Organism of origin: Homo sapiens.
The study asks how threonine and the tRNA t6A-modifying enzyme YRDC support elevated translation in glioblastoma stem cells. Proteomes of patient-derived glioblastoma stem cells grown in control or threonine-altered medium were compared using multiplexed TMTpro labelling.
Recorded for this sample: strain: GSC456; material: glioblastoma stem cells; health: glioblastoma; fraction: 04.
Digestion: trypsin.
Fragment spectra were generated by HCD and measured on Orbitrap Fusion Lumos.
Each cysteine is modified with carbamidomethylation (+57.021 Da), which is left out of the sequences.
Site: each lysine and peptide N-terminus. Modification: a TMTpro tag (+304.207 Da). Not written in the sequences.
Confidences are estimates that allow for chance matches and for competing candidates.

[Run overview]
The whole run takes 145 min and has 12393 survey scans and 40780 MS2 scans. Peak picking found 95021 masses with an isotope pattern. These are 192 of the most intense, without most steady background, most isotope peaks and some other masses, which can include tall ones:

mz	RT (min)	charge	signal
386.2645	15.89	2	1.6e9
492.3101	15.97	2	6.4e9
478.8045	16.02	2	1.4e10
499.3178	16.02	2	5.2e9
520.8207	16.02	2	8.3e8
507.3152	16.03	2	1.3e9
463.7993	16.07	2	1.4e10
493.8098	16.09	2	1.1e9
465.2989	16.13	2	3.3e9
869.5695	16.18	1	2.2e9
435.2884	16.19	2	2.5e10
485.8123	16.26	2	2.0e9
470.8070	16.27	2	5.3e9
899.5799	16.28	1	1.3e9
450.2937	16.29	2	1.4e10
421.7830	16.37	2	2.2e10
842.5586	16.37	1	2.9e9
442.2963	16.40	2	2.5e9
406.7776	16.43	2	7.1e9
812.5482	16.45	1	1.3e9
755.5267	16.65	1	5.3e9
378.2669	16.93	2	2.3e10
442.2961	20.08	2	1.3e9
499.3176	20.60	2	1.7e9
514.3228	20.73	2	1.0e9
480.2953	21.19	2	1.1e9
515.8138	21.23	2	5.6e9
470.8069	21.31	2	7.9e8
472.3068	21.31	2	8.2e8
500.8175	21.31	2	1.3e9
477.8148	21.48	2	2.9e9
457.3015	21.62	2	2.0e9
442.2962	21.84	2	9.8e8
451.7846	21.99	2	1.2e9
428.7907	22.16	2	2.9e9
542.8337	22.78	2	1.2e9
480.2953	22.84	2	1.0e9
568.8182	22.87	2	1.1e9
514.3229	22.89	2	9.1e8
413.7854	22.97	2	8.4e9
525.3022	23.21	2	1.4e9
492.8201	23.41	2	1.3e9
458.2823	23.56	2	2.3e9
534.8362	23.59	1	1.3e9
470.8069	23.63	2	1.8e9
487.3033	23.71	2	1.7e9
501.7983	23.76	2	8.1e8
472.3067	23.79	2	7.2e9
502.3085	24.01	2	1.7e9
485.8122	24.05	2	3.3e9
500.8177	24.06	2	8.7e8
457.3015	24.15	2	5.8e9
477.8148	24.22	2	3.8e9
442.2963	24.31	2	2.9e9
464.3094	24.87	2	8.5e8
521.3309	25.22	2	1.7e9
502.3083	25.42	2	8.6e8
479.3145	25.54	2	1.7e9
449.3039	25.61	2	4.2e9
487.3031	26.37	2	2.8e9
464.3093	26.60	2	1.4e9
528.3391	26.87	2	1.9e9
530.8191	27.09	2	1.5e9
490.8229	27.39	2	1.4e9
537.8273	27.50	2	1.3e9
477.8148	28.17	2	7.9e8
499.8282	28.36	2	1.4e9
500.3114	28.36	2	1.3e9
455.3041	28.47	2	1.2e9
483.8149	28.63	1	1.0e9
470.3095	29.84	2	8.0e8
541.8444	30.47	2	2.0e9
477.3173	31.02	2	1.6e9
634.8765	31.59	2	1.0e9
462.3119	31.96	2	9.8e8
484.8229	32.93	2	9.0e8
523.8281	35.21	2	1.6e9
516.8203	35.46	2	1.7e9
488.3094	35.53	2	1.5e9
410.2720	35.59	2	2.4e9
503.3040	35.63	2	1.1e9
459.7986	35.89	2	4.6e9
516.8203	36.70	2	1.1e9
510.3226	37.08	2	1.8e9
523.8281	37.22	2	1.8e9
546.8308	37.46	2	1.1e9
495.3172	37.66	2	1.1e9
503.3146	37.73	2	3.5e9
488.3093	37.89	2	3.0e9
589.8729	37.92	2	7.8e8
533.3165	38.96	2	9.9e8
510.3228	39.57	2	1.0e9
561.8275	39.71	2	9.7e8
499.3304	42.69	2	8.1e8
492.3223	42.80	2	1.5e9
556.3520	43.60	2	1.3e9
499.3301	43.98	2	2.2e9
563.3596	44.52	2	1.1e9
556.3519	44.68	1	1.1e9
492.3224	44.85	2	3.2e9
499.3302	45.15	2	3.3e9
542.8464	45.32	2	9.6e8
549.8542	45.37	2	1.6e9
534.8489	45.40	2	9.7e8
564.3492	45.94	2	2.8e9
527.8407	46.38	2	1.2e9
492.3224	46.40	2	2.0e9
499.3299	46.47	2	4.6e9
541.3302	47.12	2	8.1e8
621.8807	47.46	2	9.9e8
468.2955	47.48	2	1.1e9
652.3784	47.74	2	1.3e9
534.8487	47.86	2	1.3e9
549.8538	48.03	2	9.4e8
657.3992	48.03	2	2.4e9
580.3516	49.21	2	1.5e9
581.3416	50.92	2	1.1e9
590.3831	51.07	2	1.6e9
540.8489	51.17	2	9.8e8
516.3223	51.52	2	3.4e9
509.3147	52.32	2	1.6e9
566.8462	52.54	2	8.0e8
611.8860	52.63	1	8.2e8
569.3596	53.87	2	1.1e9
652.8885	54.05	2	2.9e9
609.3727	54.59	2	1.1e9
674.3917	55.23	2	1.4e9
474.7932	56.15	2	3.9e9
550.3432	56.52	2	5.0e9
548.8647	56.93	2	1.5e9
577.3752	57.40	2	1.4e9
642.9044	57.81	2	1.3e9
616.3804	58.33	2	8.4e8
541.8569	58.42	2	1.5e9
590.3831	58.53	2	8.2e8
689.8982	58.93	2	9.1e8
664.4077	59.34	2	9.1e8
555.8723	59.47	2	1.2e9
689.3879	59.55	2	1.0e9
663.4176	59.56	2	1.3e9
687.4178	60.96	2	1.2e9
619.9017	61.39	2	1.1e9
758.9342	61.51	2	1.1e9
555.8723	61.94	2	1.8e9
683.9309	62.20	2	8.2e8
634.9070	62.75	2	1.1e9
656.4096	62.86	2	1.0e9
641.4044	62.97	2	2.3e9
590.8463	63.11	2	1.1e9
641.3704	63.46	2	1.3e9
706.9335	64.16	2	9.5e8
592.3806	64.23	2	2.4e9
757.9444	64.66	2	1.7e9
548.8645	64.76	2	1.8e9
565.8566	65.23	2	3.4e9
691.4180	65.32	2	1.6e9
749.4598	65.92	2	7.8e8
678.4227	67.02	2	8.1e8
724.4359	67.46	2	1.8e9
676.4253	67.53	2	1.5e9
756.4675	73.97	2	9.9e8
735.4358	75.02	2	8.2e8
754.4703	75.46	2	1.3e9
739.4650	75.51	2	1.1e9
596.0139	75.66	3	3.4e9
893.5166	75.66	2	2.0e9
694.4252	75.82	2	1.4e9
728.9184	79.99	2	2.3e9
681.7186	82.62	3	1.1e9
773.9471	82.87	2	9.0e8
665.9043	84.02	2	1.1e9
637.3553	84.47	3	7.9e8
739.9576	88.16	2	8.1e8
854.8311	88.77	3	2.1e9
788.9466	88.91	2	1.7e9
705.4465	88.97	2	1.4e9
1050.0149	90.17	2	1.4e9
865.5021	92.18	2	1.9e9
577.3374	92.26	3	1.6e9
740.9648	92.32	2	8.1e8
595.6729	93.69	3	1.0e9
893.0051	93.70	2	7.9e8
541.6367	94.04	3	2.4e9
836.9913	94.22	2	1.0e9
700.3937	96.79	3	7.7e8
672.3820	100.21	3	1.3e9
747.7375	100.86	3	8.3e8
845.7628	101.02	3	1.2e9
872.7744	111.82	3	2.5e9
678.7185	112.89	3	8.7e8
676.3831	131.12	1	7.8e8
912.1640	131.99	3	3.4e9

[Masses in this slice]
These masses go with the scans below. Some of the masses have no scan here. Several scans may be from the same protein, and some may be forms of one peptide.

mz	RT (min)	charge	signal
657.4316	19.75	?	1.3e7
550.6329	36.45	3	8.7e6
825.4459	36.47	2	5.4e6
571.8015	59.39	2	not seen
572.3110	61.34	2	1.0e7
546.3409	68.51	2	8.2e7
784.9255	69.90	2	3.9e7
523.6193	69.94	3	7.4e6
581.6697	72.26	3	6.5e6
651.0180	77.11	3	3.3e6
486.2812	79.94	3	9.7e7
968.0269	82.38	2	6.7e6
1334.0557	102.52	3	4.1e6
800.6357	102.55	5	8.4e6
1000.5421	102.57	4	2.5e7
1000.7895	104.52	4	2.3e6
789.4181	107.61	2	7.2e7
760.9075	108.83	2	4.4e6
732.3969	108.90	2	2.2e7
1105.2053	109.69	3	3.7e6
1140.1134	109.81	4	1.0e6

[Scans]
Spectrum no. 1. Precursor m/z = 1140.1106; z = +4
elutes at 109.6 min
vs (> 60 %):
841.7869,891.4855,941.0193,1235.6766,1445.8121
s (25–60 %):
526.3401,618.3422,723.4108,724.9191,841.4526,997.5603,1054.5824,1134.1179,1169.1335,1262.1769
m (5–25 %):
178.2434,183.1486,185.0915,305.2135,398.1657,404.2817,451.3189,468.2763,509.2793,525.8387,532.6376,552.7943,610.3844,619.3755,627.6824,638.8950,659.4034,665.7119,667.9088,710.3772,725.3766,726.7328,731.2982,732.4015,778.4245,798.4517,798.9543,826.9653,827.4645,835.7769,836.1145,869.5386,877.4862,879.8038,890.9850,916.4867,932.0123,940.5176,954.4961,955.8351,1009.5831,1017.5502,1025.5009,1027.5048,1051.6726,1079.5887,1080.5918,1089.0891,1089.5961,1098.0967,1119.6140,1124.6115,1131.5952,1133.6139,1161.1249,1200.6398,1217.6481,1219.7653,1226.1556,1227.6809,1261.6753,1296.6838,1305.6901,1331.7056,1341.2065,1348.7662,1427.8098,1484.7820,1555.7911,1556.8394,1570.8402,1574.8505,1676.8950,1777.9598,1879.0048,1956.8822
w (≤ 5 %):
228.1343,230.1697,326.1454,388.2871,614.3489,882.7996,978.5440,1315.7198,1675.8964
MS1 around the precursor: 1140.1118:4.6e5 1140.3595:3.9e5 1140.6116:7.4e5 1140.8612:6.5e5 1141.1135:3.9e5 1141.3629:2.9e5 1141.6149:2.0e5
Peak identities: y6 (1009.5831); y8 +PE (1235.6766); y8++ (618.3422); y9 +L (1348.7662); y10 +P (1445.8121); y10++ (723.4108); y11 +E (1574.8505); y12 +T (1675.8964); b1 +V (404.2817); b4 +GGT (619.3755); b5 +K (1051.6726); b5++ (526.3401); b7 +PA (1219.7653); b7++ (610.3844); b8++ +G (638.8950); b10++ +GD (724.9191); b11++ +F (798.4517); b12++ +G (826.9653); b13++ +E (891.4855); b14++ +V (941.0193); b15++ +L (997.5603); b16++ +N (1054.5824); b17++ +S (1098.0967); b18++ +A (1133.6139); b19++ +A (1169.1335); b20++ +N (1226.1556); b21++ +A (1261.6753); y10-H2O (1427.8098); y11-H2O (1556.8394); b14-H2O++ (932.0123); b17-H2O++ (1089.0891); b18-H2O++ (1124.6115); b22-NH3++ (1296.6838); b23-H2O++ (1331.7056); LN internal (228.1343); PAGGD internal (398.1657); PEK internal (659.4034); PLPEK internal (869.5386); PEKTQE internal (1017.5502); whole tag (305.2135); b11++ 13C (798.9543); b12++ 13C (827.4645); b18++ 13C (1134.1179); b21++ 13C (1262.1769); y12 13C (1676.8950)
Proposed sequence: VGGTKPAGGDFGEVLNSAANASATTTEPLPEKTQESL (99%)
From: Tumor protein D52 (TPD52, P55327)

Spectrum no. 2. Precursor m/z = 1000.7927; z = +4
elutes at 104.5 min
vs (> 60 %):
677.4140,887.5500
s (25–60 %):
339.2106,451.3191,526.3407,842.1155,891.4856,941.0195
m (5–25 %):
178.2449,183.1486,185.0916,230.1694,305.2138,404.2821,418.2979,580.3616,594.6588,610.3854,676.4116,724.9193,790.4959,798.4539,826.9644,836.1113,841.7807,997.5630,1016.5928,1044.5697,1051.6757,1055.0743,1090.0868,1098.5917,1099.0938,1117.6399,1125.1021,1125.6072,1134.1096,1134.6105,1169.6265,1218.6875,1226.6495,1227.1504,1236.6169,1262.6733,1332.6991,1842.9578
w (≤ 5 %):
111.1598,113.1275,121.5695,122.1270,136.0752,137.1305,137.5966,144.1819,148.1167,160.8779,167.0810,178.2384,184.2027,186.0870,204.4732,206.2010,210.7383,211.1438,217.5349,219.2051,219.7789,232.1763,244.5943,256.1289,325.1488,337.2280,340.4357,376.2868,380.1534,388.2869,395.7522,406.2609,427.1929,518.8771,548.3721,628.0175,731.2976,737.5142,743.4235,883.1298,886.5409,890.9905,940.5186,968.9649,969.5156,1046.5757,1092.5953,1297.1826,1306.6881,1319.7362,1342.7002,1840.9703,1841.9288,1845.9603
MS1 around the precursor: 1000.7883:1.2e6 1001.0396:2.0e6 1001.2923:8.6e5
Compared with scan 1, this peptide measures about 557.27 Da lighter. The peaks in common include that scan's b5++, b7++, b10++, b11++, b12++, b13++, b14++ and b15++.
Peak identities: y1 +K (451.3191); y2 +E (580.3616); y3 +P (677.4140); y3++ (339.2106); y4 +L (790.4959); y4++ (395.7522); y5 +P (887.5500); y6 +E (1016.5928); y7 +T (1117.6399); y8 +T (1218.6875); y9 +T (1319.7362); b1 +V (404.2821); b5 (1051.6757); b5++ (526.3407); b7++ +PA (610.3854); b10++ +GGD (724.9193); b11++ +F (798.4539); b12++ +G (826.9644); b13++ +E (891.4856); b14++ +V (941.0195); b15++ +L (997.5630); b16++ +N[Deamidated] (1055.0743); b17++ +S (1098.5917); b18++ +A (1134.1096); b19++ +A (1169.6265); b20++ +N (1226.6495); b17-NH3++ (1090.0868); b18-H2O++ (1125.1021); b23-NH3++ (1332.6991); a1 (376.2868); PL-CO internal (183.1486); AN internal (186.0870); PL internal (211.1438); whole tag (305.2138); b17++ 13C (1099.0938); b18-H2O++ 13C (1125.6072); b18++ 13C (1134.6105); b20++ 13C (1227.1504)
Proposed sequence: VGGTKPAGGDFGEVLN[Deamidated]SAANASATTTEPLPEK (98%)
From: Tumor protein D52 (TPD52, P55327)

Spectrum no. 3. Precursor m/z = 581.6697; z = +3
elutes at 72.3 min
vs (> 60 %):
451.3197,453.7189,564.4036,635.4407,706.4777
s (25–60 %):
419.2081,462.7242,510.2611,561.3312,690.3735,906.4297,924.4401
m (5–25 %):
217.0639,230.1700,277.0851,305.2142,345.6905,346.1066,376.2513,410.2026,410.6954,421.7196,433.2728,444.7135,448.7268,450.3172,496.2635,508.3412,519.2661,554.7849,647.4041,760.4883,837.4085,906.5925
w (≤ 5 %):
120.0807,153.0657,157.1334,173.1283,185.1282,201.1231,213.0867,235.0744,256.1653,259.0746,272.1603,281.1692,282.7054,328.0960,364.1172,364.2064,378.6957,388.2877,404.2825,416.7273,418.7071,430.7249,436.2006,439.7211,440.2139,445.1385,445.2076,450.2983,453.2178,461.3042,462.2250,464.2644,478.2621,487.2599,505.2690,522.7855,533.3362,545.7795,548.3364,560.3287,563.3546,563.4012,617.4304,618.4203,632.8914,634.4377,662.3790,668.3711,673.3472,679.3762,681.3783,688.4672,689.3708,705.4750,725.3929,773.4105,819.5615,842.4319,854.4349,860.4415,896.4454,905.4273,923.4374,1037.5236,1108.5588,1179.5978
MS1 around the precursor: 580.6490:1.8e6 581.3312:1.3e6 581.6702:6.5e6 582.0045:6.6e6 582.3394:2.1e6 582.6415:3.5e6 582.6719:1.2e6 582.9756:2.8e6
Peak identities: y1 +K (451.3197); y2 +L (564.4036); y2++ (282.7054); y3 +A (635.4407); y4 +A (706.4777); y5 +L (819.5615); y6 +S (906.5925); b1 +A (376.2513); b2 +G (433.2728); b3 +Q (561.3312); b4 +E (690.3735); b5 +M[Oxidation] (837.4085); b6 +S (924.4401); b7 +L (1037.5236); b8 +A (1108.5588); b9 +A (1179.5978); y3-H2O (617.4304); y3-NH3 (618.4203); y4-H2O (688.4672); b4-NH3 (673.3472); b5-CH4SO (773.4105); b6-CH4SO (860.4415); b6-H2O (906.4297); a3 (533.3362); a4 (662.3790); a6 (896.4454); LA-CO internal (157.1334); SL-CO internal (173.1283); LA internal (185.1282); SL internal (201.1231); M[Oxidation]S-H2O internal (217.0639); M[Oxidation]S internal (235.0744); LAA internal (256.1653); EM[Oxidation]-H2O internal (259.0746); SLA internal (272.1603); EM[Oxidation] internal (277.0851); EM[Oxidation]S-H2O internal (346.1066); EM[Oxidation]S internal (364.1172); whole tag (305.2142)
Proposed sequence: AGQEM[Oxidation]SLAALK (99%)
From: mRNA-decapping enzyme 1A (DCP1A, Q9NPI6)

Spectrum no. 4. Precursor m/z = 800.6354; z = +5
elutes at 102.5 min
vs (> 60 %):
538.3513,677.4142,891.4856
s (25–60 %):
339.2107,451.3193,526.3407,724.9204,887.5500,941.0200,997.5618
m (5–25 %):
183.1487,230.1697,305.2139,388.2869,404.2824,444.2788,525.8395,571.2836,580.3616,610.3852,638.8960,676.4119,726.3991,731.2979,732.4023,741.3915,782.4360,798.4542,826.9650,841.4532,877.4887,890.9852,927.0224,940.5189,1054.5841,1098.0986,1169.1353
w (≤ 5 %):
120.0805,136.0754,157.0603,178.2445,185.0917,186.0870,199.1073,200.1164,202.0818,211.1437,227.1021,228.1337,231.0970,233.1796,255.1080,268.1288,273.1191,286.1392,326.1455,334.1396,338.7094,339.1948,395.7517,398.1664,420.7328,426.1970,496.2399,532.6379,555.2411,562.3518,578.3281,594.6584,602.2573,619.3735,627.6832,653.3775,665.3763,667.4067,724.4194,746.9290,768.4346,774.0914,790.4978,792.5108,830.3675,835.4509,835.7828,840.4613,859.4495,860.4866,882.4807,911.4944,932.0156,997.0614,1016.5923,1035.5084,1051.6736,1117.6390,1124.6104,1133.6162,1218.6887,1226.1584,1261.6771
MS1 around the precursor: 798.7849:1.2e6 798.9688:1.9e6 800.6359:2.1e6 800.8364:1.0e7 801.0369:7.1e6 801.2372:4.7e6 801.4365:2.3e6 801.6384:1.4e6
Relative to scan 2, the neutral mass is about 1.00 Da lighter. Shared peaks include scan 2's y3, y3++, y4, y4++, y5, y6, y7 and y8. Shifted by that mass, divided by the ion's charge: scan 2's b16++ to 1054.5841, b17++ to 1098.0986, b18++ to 1133.6162, b19++ to 1169.1353, b20++ to 1226.1584.
Peak identities: y1 +K (451.3193); y2 +E (580.3616); y3 +P (677.4142); y3++ (339.2107); y4 +L (790.4978); y4++ (395.7517); y5 +P (887.5500); y5++ (444.2788); y6 +E (1016.5923); y7 +T (1117.6390); y8 +T (1218.6887); b1 +V (404.2824); b4 +GGT (619.3735); b5 +K (1051.6736); b5++ (526.3407); b7++ +PA (610.3852); b8++ +G (638.8960); b9++ +G (667.4067); b10++ +D (724.9204); b11++ +F (798.4542); b12++ +G (826.9650); b13++ +E (891.4856); b14++ +V (941.0200); b15++ +L (997.5618); b16++ +N (1054.5841); b17++ +S (1098.0986); b18++ +A (1133.6162); b19++ +A (1169.1353); b20++ +N (1226.1584); b21++ +A (1261.6771); y2-H2O (562.3518); b13-H2O++ (882.4807); b14-H2O++ (932.0156); b18-H2O++ (1124.6104); PL-CO internal (183.1487); AN internal (186.0870); EP-CO internal (199.1073); NS internal (202.0818); PL internal (211.1437); EP internal (227.1021); LN internal (228.1337); TE internal (231.0970); NSA-H2O internal (255.1080); GEV-H2O internal (268.1288); NSA internal (273.1191); GEV internal (286.1392); FGE internal (334.1396); PAGGD internal (398.1664); F immonium (120.0805); whole tag (305.2139)
Proposed sequence: VGGTKPAGGDFGEVLNSAANASATTTEPLPEK (99%)
From: Tumor protein D52 (TPD52, P55327)

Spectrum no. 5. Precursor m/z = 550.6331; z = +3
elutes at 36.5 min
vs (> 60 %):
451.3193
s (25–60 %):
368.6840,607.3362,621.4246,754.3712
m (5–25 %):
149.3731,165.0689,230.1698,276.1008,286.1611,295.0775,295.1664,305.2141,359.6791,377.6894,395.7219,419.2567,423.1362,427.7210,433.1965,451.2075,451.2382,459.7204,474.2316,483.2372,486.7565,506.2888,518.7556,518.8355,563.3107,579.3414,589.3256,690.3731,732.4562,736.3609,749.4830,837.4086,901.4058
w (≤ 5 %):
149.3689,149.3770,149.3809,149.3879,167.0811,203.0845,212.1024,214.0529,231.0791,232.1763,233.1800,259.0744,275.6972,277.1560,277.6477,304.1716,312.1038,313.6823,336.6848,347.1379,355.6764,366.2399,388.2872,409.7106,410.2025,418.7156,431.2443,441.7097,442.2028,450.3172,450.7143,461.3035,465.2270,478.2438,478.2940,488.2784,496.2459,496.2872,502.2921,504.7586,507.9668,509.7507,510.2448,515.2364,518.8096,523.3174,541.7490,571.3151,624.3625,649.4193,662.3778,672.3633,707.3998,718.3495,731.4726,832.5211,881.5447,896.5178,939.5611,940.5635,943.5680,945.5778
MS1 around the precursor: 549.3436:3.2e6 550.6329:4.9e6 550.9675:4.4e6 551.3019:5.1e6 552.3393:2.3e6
Peak identities: y1 +K (451.3193); y2++ +V (275.6972); y3 +A (621.4246); y4 +Q (749.4830); y5 +M[Oxidation] (896.5178); b1 +N (419.2567); b2 +S (506.2888); b3 +T (607.3362); b4 +M[Oxidation] (754.3712); b5 +M[Oxidation] (901.4058); y4-H2O (731.4726); y4-NH3 (732.4562); y5-CH4SO (832.5211); b2-H2O (488.2784); b3-H2O (589.3256); b4-CH4SO (690.3731); b4-H2O (736.3609); b5-CH4SO (837.4086); a2 (478.2940); a3 (579.3414); M[Oxidation]Q internal (276.1008); M[Oxidation]M[Oxidation] internal (295.0775); M[Oxidation]QA internal (347.1379); M[Oxidation]M[Oxidation]Q internal (423.1362); whole tag (305.2141)
Proposed sequence: NSTM[Oxidation]M[Oxidation]QAVK (99%)
From: mRNA-decapping enzyme 1A (DCP1A, Q9NPI6)

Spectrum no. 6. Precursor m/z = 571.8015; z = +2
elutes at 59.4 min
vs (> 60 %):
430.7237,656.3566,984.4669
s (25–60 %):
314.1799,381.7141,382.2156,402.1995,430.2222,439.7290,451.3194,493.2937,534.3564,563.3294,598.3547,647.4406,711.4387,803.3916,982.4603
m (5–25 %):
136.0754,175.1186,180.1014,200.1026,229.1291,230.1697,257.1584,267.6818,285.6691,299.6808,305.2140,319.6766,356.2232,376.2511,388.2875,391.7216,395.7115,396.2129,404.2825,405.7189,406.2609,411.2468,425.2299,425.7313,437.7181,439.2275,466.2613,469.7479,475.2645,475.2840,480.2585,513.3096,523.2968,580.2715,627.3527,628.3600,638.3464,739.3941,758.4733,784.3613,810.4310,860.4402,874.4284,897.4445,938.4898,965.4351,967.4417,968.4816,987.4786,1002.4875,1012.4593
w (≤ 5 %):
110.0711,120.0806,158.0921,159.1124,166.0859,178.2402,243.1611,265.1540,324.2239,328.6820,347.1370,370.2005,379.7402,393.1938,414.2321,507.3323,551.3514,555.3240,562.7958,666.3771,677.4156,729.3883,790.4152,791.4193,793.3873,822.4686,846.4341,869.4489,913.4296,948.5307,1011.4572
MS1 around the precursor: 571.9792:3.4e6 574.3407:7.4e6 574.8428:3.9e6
Peak identities: y1 +R (175.1186); y5 (563.3294); b2 +CD (580.2715); b4 +FG (784.3613); b5 +L (897.4445); b6 +A (968.4816); y1-NH3 (158.0921); y2-NH3 (229.1291); a5 (869.4489); precursor-H2O++ (562.7958); F immonium (120.0806); whole tag (305.2140)
Proposed sequence: CDFGLAR (35%)
From: Mitogen-activated protein kinase 1 (MAPK1, P28482) (or a close relative), if the peptide is right

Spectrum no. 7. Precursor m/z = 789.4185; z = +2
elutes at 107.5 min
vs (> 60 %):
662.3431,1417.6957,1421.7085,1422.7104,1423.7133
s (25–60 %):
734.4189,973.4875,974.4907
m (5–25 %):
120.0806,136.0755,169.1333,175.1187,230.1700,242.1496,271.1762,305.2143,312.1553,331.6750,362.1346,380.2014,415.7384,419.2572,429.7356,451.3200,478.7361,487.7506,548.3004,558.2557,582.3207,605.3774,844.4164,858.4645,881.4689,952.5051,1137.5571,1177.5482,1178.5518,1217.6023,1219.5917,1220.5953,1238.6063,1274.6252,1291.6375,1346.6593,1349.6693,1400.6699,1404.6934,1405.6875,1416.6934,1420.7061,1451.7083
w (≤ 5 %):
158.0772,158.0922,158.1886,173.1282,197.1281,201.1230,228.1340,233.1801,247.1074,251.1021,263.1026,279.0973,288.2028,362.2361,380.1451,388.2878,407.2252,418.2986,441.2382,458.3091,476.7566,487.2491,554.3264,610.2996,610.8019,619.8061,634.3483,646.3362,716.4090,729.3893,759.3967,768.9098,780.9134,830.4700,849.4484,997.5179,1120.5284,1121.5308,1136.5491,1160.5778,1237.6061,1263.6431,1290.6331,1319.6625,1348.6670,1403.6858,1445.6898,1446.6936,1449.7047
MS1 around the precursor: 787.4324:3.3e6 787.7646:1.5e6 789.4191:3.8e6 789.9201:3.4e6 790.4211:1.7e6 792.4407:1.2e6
Peak identities: y1 +R (175.1187); y2 +I (288.2028); y4 +GI (458.3091); y5 +F (605.3774); y6 +E (734.4189); y7 +D (849.4484); b1 +G (362.2361); b2 +G (419.2572); b3 +Y (582.3207); b4 +F (729.3893); b5 +D (844.4164); b7 +EF (1120.5284); b8 +G (1177.5482); b9 +I (1290.6331); y1-NH3 (158.0922); y2-NH3 (271.1762); y6-H2O (716.4090); a3 (554.3264); F immonium (120.0806); Y immonium (136.0755); whole tag (305.2143)
Proposed sequence: GGYFDEFGIIR (99%)
From: Glucose-6-phosphate 1-dehydrogenase (G6PD, P11413)

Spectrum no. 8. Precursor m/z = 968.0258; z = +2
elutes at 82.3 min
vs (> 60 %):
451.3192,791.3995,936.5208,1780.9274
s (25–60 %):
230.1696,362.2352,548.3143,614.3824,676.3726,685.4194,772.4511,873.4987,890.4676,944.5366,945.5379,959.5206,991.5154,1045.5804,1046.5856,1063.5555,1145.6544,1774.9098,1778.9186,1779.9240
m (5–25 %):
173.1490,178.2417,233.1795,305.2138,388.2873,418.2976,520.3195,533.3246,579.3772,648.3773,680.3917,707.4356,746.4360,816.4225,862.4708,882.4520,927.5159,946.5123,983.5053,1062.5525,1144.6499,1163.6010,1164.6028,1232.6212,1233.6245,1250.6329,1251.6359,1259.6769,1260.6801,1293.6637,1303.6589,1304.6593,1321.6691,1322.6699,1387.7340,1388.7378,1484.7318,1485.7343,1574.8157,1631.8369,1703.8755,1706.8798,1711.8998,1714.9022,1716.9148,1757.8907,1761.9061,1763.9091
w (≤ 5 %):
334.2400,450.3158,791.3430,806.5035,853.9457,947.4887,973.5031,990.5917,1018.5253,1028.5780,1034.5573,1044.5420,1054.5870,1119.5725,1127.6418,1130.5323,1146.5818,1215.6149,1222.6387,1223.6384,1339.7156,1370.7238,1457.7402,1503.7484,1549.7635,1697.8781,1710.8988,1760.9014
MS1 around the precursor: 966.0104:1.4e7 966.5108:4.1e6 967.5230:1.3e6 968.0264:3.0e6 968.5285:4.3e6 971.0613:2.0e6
Peak identities: y1 +K (451.3192); y2 +Y (614.3824); y3 +A (685.4194); y4 +S (772.4511); y5 +T (873.4987); y6 +A (944.5366); y7 +T (1045.5804); y8 +V (1144.6499); y9 +D (1259.6769); y10 +Q (1387.7340); b1 +G (362.2352); b2 +W (548.3143); b3 +Q (676.3726); b4 +D (791.3995); b5 +V (890.4676); b6 +T (991.5154); b7 +A (1062.5525); b8 +T (1163.6010); b9 +S (1250.6329); b10 +A (1321.6691); b11 +Y (1484.7318); y6-NH3 (927.5159); b6-H2O (973.5031); b7-H2O (1044.5420); b8-NH3 (1146.5818); b9-H2O (1232.6212); b10-H2O (1303.6589); a1 (334.2400); a2 (520.3195); a3 (648.3773); a5 (862.4708); a7 (1034.5573); a9 (1222.6387); precursor-NH3++ (959.5206); whole tag (305.2138); y6 13C (945.5379); y7 13C (1046.5856); b7 13C (1063.5555); y8 13C (1145.6544); b8 13C (1164.6028); a9 13C (1223.6384); b9-H2O 13C (1233.6245); y9 13C (1260.6801)
Proposed sequence: GWQDVTATSAYK (99%)
From: Tumor protein D52 (TPD52, P55327)

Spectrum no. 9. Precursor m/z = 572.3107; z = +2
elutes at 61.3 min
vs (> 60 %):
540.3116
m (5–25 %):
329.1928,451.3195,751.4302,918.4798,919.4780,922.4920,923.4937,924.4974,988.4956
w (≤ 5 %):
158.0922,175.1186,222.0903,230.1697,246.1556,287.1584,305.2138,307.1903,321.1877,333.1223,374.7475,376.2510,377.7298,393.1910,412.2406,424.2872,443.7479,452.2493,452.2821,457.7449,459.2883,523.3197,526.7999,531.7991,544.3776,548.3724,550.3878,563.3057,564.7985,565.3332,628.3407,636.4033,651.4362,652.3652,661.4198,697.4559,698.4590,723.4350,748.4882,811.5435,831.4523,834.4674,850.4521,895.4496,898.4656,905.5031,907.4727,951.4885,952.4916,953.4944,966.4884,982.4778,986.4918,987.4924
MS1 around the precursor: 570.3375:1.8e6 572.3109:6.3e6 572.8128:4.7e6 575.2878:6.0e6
Peak identities: y1 +R (175.1186); y2 +A (246.1556); y3 +M[Oxidation] (393.1910); b1 +F (452.2821); b2 +A (523.3197); b3 +L (636.4033); b4 +D (751.4302); b5 +M[Oxidation] (898.4656); y1-NH3 (158.0922); y3-CH4SO (329.1928); y6-CH4SO (628.3407); b5-CH4SO (834.4674); b6-CH4SO (905.5031); b6-H2O (951.4885); a1 (424.2872); a4 (723.4350); precursor-CH4SO++ (540.3116); precursor-H2O++ (563.3057); whole tag (305.2138); b6-H2O 13C (952.4916); b6-H2O 13C2 (953.4944)
Proposed sequence: FALDM[Oxidation]AR (90%)
From: Scaffold protein ILK (ILK, Q13418)

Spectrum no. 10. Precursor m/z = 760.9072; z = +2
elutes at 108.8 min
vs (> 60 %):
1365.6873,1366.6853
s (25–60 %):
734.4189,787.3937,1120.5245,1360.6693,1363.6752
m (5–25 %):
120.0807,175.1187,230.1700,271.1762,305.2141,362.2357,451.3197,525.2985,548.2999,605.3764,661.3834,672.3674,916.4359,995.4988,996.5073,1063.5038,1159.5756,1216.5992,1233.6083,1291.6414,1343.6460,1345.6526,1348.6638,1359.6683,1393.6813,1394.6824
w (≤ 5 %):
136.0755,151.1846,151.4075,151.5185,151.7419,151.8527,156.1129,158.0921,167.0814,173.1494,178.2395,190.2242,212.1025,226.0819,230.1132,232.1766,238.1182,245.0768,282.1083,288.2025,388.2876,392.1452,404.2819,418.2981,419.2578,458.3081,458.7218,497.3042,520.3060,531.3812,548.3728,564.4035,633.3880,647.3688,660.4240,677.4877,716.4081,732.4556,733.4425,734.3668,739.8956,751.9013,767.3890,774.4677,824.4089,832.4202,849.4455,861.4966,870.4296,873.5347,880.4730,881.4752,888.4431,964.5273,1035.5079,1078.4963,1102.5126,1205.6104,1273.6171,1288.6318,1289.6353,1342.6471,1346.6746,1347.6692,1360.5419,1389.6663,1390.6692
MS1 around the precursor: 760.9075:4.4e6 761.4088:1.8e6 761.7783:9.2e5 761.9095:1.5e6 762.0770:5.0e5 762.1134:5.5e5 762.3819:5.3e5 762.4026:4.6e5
Compared with scan 7, this peptide measures about 57.02 Da lighter. Recurring here: that scan's b1, y1, y2, y4, y5, y6 and y7. Moved by the same mass: scan 7's b3 to 525.2985 (b2 here), b4 to 672.3674 (b3 here), b5 to 787.3937 (b4 here), b7 to 1063.5038 (b6 here), b8 to 1120.5245 (b7 here).
Peak identities: y1 +R (175.1187); y2 +I (288.2025); y4 +GI (458.3081); y5 +F (605.3764); y6 +E (734.4189); y7 +D (849.4455); y8 +F (996.5073); y9 +Y (1159.5756); b1 +G (362.2357); b2 +Y (525.2985); b3 +F (672.3674); b4 +D (787.3937); b5 +E (916.4359); b6 +F (1063.5038); b7 +G (1120.5245); b8 +I (1233.6083); y1-NH3 (158.0921); y2-NH3 (271.1762); y6-H2O (716.4081); y7-NH3 (832.4202); b7-H2O (1102.5126); a2 (497.3042); a5 (888.4431); a6 (1035.5079); a8 (1205.6104); precursor-H2O++ (751.9013); FDE internal (392.1452); F immonium (120.0807); Y immonium (136.0755); whole tag (305.2141)
Proposed sequence: GYFDEFGIIR (99%)
From: Glucose-6-phosphate 1-dehydrogenase (G6PD, P11413)

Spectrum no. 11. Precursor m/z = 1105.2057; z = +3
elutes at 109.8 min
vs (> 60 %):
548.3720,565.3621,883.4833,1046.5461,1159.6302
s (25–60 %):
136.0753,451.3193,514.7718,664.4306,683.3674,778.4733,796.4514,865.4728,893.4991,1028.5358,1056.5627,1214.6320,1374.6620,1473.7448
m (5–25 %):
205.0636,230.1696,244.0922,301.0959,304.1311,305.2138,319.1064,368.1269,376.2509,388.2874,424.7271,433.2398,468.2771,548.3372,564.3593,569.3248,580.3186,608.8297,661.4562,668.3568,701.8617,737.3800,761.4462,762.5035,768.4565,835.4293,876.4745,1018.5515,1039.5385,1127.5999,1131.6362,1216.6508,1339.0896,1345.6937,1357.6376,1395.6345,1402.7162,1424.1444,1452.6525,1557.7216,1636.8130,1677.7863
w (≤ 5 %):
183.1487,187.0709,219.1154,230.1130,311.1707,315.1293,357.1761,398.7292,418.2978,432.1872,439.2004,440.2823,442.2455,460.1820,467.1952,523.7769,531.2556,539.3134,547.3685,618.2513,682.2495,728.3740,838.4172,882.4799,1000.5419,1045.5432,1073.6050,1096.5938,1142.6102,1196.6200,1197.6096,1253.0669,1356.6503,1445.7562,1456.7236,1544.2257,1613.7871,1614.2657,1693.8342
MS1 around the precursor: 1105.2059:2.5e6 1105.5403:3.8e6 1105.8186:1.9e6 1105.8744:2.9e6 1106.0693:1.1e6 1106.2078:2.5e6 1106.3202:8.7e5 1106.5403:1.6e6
Peak identities: y1 +K (451.3193); y2 +N (565.3621); y3 +V (664.4306); y4 +N (778.4733); y5 +D (893.4991); y6 +Y (1056.5627); y7 +A (1127.5999); y8 +S (1214.6320); y9 +C (1374.6620); y12 +GM[Oxidation]V (1677.7863); b1 +Y (468.2771); b2 +T (569.3248); b3 +N (683.3674); b4 +L (796.4514); b5 +S (883.4833); b6 +Y (1046.5461); b7 +I (1159.6302); b8 +G (1216.6508); b9 +E (1345.6937); b10 +G (1402.7162); b11 +A (1473.7448); b12 +Y (1636.8130); b13 +G (1693.8342); y2-NH3 (548.3372); y4-NH3 (761.4462); y5-NH3 (876.4745); y6-NH3 (1039.5385); y8-H2O (1196.6200); y8-NH3 (1197.6096); y9-H2O (1356.6503); y9-NH3 (1357.6376); y12-CH4SO (1613.7871); b5-H2O (865.4728); b6-H2O (1028.5358); b7-NH3 (1142.6102); b11-NH3 (1456.7236); a1 (440.2823); a4 (768.4565); a6 (1018.5515); a7 (1131.6362); a11 (1445.7562); GE internal (187.0709); GM[Oxidation] internal (205.0636); GEG internal (244.0922); CSA-H2O internal (301.0959); GM[Oxidation]V internal (304.1311); GEGA internal (315.1293); CSA internal (319.1064); IGEG internal (357.1761); YGM[Oxidation] internal (368.1269); YGM[Oxidation]V internal (467.1952); Y immonium (136.0753); whole tag (305.2138)
Proposed sequence: YTNLSYIGEGAYGM[Oxidation]VCSAYDNVNK (98%)
From: Mitogen-activated protein kinase 1 (MAPK1, P28482)

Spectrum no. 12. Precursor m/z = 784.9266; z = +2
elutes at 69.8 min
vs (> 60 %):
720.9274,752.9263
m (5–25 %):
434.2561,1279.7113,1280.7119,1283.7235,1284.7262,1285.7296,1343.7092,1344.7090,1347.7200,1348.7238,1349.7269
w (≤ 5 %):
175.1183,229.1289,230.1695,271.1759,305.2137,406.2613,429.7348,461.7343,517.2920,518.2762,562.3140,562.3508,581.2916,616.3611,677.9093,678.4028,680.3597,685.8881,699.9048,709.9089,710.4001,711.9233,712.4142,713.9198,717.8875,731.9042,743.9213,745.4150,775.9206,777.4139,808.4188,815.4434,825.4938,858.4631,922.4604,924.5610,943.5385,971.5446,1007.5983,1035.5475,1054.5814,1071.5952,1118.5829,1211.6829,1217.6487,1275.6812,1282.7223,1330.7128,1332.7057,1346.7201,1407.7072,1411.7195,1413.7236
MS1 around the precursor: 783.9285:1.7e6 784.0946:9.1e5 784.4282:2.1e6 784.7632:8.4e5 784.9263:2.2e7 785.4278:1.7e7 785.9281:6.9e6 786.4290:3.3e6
Peak identities: y1 +R (175.1183); b1 +E (434.2561); b2 +M[Oxidation] (581.2916); b3 +V (680.3597); b4 +Q (808.4188); b5 +N (922.4604); b6 +L (1035.5475); y2-NH3 (271.1759); y7-CH4SO (825.4938); y8-CH4SO (924.5610); y9-CH4SO (1071.5952); b2-CH4SO (517.2920); b3-CH4SO (616.3611); b5-CH4SO (858.4631); b6-CH4SO (971.5446); b7-CH4SO (1118.5829); b8-CH4SO (1217.6487); a1 (406.2613); precursor-CH4SO++ (752.9263); precursor-H2O++ (775.9206); whole tag (305.2137)
Proposed sequence: EM[Oxidation]VQNLM[Oxidation]VLR (90%)
From: Glucose-6-phosphate 1-dehydrogenase (G6PD, P11413)

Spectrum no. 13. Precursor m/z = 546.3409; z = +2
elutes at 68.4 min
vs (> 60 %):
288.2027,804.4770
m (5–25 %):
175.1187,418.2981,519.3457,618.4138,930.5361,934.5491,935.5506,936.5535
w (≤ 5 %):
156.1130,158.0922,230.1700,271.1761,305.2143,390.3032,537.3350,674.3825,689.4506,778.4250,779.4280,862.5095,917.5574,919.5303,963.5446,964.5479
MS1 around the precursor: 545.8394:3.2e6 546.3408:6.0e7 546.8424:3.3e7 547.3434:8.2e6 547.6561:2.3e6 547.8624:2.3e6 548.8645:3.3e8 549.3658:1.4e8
Peak identities: y1 +R (175.1187); y2 +I (288.2027); y6 (674.3825); b1 +L (418.2981); b2 +T (519.3457); b3 +V (618.4138); b4 +A (689.4506); b5 +D (804.4770); b6 +I (917.5574); y1-NH3 (158.0922); y2-NH3 (271.1761); a1 (390.3032); precursor-H2O++ (537.3350); whole tag (305.2143)
Proposed sequence: LTVADIR (98%)
From: Glucose-6-phosphate 1-dehydrogenase (G6PD, P11413) (or a close relative)

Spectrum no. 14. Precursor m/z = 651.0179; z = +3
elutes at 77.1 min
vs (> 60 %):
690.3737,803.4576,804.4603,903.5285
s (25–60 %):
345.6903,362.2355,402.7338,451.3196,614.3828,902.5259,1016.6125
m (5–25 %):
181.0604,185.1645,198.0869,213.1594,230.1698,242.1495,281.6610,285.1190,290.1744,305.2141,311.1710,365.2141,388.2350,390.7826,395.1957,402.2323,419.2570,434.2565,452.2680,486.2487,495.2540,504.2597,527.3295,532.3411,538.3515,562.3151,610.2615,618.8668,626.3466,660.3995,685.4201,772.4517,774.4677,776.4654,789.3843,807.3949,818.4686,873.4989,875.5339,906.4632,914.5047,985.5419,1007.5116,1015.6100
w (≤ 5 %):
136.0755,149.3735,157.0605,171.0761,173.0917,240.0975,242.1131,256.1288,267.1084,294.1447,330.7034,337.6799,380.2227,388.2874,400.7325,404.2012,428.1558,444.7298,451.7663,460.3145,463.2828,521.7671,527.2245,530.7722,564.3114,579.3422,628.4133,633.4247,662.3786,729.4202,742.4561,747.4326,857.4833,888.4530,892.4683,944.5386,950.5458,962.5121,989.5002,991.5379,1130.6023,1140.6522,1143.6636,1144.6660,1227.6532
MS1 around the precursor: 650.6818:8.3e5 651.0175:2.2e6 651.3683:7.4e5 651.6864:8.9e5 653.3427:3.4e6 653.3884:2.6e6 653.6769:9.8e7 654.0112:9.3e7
Against scan 8, the neutral mass is about 15.99 Da heavier. The peaks in common include scan 8's b1, y1, y2, y3, y4, y5 and y6. Shifted by that mass: that scan's b2 to 564.3114, b4 to 807.3949, b5 to 906.4632, b6 to 1007.5116.
Peak identities: y1 +K (451.3196); y2 +Y (614.3828); y3 +A (685.4201); y4 +S (772.4517); y5 +T (873.4989); y6 +A (944.5386); b1 +G (362.2355); b2 +W[Oxidation] (564.3114); b4 +QD (807.3949); b5 +V (906.4632); b6 +T (1007.5116); b4-H2O (789.3843); b5-H2O (888.4530); b6-H2O (989.5002); Y immonium (136.0755); whole tag (305.2141)
Proposed sequence: GW[Oxidation]QDVTATSAYK (75%)
From: Tumor protein D52 (TPD52, P55327), if the peptide is right

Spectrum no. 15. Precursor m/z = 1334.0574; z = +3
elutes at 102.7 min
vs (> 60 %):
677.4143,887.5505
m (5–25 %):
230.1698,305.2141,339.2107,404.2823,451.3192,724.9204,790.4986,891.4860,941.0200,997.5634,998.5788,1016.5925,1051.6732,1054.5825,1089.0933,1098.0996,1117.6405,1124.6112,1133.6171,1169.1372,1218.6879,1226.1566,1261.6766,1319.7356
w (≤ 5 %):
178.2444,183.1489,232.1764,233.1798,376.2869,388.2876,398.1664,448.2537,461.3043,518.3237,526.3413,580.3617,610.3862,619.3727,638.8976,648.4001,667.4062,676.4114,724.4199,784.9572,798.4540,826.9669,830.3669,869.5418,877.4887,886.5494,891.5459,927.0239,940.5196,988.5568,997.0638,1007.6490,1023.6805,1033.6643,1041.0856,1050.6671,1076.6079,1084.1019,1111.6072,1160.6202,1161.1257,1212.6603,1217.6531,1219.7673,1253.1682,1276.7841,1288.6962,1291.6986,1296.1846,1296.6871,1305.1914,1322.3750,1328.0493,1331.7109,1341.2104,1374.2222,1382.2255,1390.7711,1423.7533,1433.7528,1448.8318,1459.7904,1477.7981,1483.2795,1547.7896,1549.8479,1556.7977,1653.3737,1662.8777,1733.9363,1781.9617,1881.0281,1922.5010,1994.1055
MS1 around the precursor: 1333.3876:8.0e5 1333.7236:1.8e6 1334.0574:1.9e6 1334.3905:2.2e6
Peak identities: y1 +K (451.3192); y2 +E (580.3617); y3 +P (677.4143); y3++ (339.2107); y4 +L (790.4986); y5 +P (887.5505); y6 +E (1016.5925); y7 +T (1117.6405); y8 +T (1218.6879); y9 +T (1319.7356); y10 +A (1390.7711); y11 +S (1477.7981); y13 +NA (1662.8777); y14 +A (1733.9363); b1 +V (404.2823); b2 +G (461.3043); b3 +G (518.3237); b4 +T (619.3727); b5 +K (1051.6732); b5++ (526.3413); b7 +PA (1219.7673); b7++ (610.3862); b8 +G (1276.7841); b8++ (638.8976); b9++ +G (667.4062); b10 +D (1448.8318); b10++ (724.9204); b11++ +F (798.4540); b12++ +G (826.9669); b13 +E (1781.9617); b13++ (891.4860); b14 +V (1881.0281); b14++ (941.0200); b15 +L (1994.1055); b15++ (997.5634); b16++ +N (1054.5825); b17++ +S (1098.0996); b18++ +A (1133.6171); b19++ +A (1169.1372); b20++ +N (1226.1566); b21++ +A (1261.6766); b22++ +S (1305.1914); b27++ (1556.7977); y5-H2O (869.5418); y6-H2O (998.5788); y11-H2O (1459.7904); b5-H2O (1033.6643); b15-H2O++ (988.5568); b17-H2O++ (1089.0933); b18-H2O++ (1124.6112); b19-NH3++ (1160.6202); b20-NH3++ (1217.6531); b21-NH3++ (1253.1682); b22-H2O++ (1296.1846); b22-NH3++ (1296.6871); b23-H2O++ (1331.7109); b24-H2O++ (1382.2255); b26-H2O++ (1483.2795); b27-H2O++ (1547.7896); a1 (376.2869); a5 (1023.6805); precursor-NH3+++ (1328.0493); PAGGD internal (398.1664); GGTK internal (648.4001); whole tag (305.2141); b19-NH3++ 13C (1161.1257)
Proposed sequence: VGGTKPAGGDFGEVLNSAANASATTTEPLPEK at M+1 (99%)
From: Tumor protein D52 (TPD52, P55327)

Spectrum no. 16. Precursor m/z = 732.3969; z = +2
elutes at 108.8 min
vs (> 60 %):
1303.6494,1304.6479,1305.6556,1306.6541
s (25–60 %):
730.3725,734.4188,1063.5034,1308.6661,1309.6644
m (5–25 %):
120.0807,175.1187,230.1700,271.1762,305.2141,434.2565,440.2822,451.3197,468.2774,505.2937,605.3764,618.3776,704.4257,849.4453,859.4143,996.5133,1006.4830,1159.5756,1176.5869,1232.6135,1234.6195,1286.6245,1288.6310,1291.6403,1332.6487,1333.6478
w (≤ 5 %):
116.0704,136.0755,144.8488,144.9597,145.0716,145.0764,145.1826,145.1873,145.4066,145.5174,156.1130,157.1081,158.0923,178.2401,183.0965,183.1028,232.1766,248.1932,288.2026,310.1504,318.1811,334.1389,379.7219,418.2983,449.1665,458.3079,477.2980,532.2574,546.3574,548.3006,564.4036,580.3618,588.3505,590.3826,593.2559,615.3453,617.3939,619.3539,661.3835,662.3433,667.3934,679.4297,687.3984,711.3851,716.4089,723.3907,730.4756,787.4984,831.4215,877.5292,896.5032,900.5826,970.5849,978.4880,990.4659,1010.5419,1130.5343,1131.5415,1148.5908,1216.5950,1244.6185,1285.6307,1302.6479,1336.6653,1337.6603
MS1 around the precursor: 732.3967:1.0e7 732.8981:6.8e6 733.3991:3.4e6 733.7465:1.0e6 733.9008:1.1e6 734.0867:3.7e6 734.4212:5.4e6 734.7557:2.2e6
Relative to scan 10, the neutral mass is about 57.02 Da lighter. The peaks in common include that scan's y1, y2, y4, y5, y6, y7 and y8. Shifted by that mass: that scan's b2 to 468.2774 (b1 here), b3 to 615.3453 (b2 here), b4 to 730.3725 (b3 here), b5 to 859.4143 (b4 here), b6 to 1006.4830 (b5 here).
Peak identities: y1 +R (175.1187); y2 +I (288.2026); y4 +GI (458.3079); y5 +F (605.3764); y6 +E (734.4188); y7 +D (849.4453); y8 +F (996.5133); b1 +Y (468.2774); b2 +F (615.3453); b3 +D (730.3725); b4 +E (859.4143); b5 +F (1006.4830); b6 +G (1063.5034); b7 +I (1176.5869); y1-H2O (157.1081); y1-NH3 (158.0923); y2-NH3 (271.1762); y5-NH3 (588.3505); y6-H2O (716.4089); a1 (440.2822); a4 (831.4215); a5 (978.4880); a7 (1148.5908); precursor-H2O++ (723.3907); FGI internal (318.1811); EFG internal (334.1389); DEFG internal (449.1665); F immonium (120.0807); Y immonium (136.0755); whole tag (305.2141)
Proposed sequence: YFDEFGIIR (99%)
From: Glucose-6-phosphate 1-dehydrogenase (G6PD, P11413)

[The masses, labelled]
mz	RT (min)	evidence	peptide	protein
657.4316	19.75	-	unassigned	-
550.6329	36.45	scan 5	NSTM[Oxidation]M[Oxidation]QAVK	DCP1A
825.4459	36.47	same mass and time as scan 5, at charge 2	NSTM[Oxidation]M[Oxidation]QAVK	DCP1A
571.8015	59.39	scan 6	CDFGLAR (only a guess)	MAPK1 (or a close relative), if the peptide is right
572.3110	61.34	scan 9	FALDM[Oxidation]AR	ILK
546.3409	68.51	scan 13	LTVADIR	G6PD (or a close relative)
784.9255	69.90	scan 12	EM[Oxidation]VQNLM[Oxidation]VLR	G6PD
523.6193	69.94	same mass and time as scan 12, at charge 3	EM[Oxidation]VQNLM[Oxidation]VLR	G6PD
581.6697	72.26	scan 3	AGQEM[Oxidation]SLAALK	DCP1A
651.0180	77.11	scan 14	GW[Oxidation]QDVTATSAYK (uncertain)	TPD52, if the peptide is right
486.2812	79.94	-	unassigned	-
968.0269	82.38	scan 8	GWQDVTATSAYK	TPD52
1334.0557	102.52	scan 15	VGGTKPAGGDFGEVLNSAANASATTTEPLPEK at M+1	TPD52
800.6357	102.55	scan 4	VGGTKPAGGDFGEVLNSAANASATTTEPLPEK	TPD52
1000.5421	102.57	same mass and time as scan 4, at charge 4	VGGTKPAGGDFGEVLNSAANASATTTEPLPEK	TPD52
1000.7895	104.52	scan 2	VGGTKPAGGDFGEVLN[Deamidated]SAANASATTTEPLPEK	TPD52
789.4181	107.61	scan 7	GGYFDEFGIIR	G6PD
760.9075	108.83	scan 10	GYFDEFGIIR	G6PD
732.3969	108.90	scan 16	YFDEFGIIR	G6PD
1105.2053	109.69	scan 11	YTNLSYIGEGAYGM[Oxidation]VCSAYDNVNK	MAPK1
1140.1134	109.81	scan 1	VGGTKPAGGDFGEVLNSAANASATTTEPLPEKTQESL	TPD52

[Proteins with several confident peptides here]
- Scans 1, 2, 4, 8 and 15: 3 peptides of Tumor protein D52 (TPD52, P55327). These scans cover residues 126-137 and 188-224 of its 224 residues. Scan 14 may belong here too.
- Scans 3 and 5: 2 peptides of mRNA-decapping enzyme 1A (DCP1A, Q9NPI6). These scans cover residues 7-17 and 338-346 of its 582 residues.
- Scans 7, 10, 12, 13 and 16: 5 peptides of Glucose-6-phosphate 1-dehydrogenase (G6PD, P11413). These scans cover residues 75-81, 206-215 and 247-257 of its 515 residues. 1 of the peptides could also come from a close relative.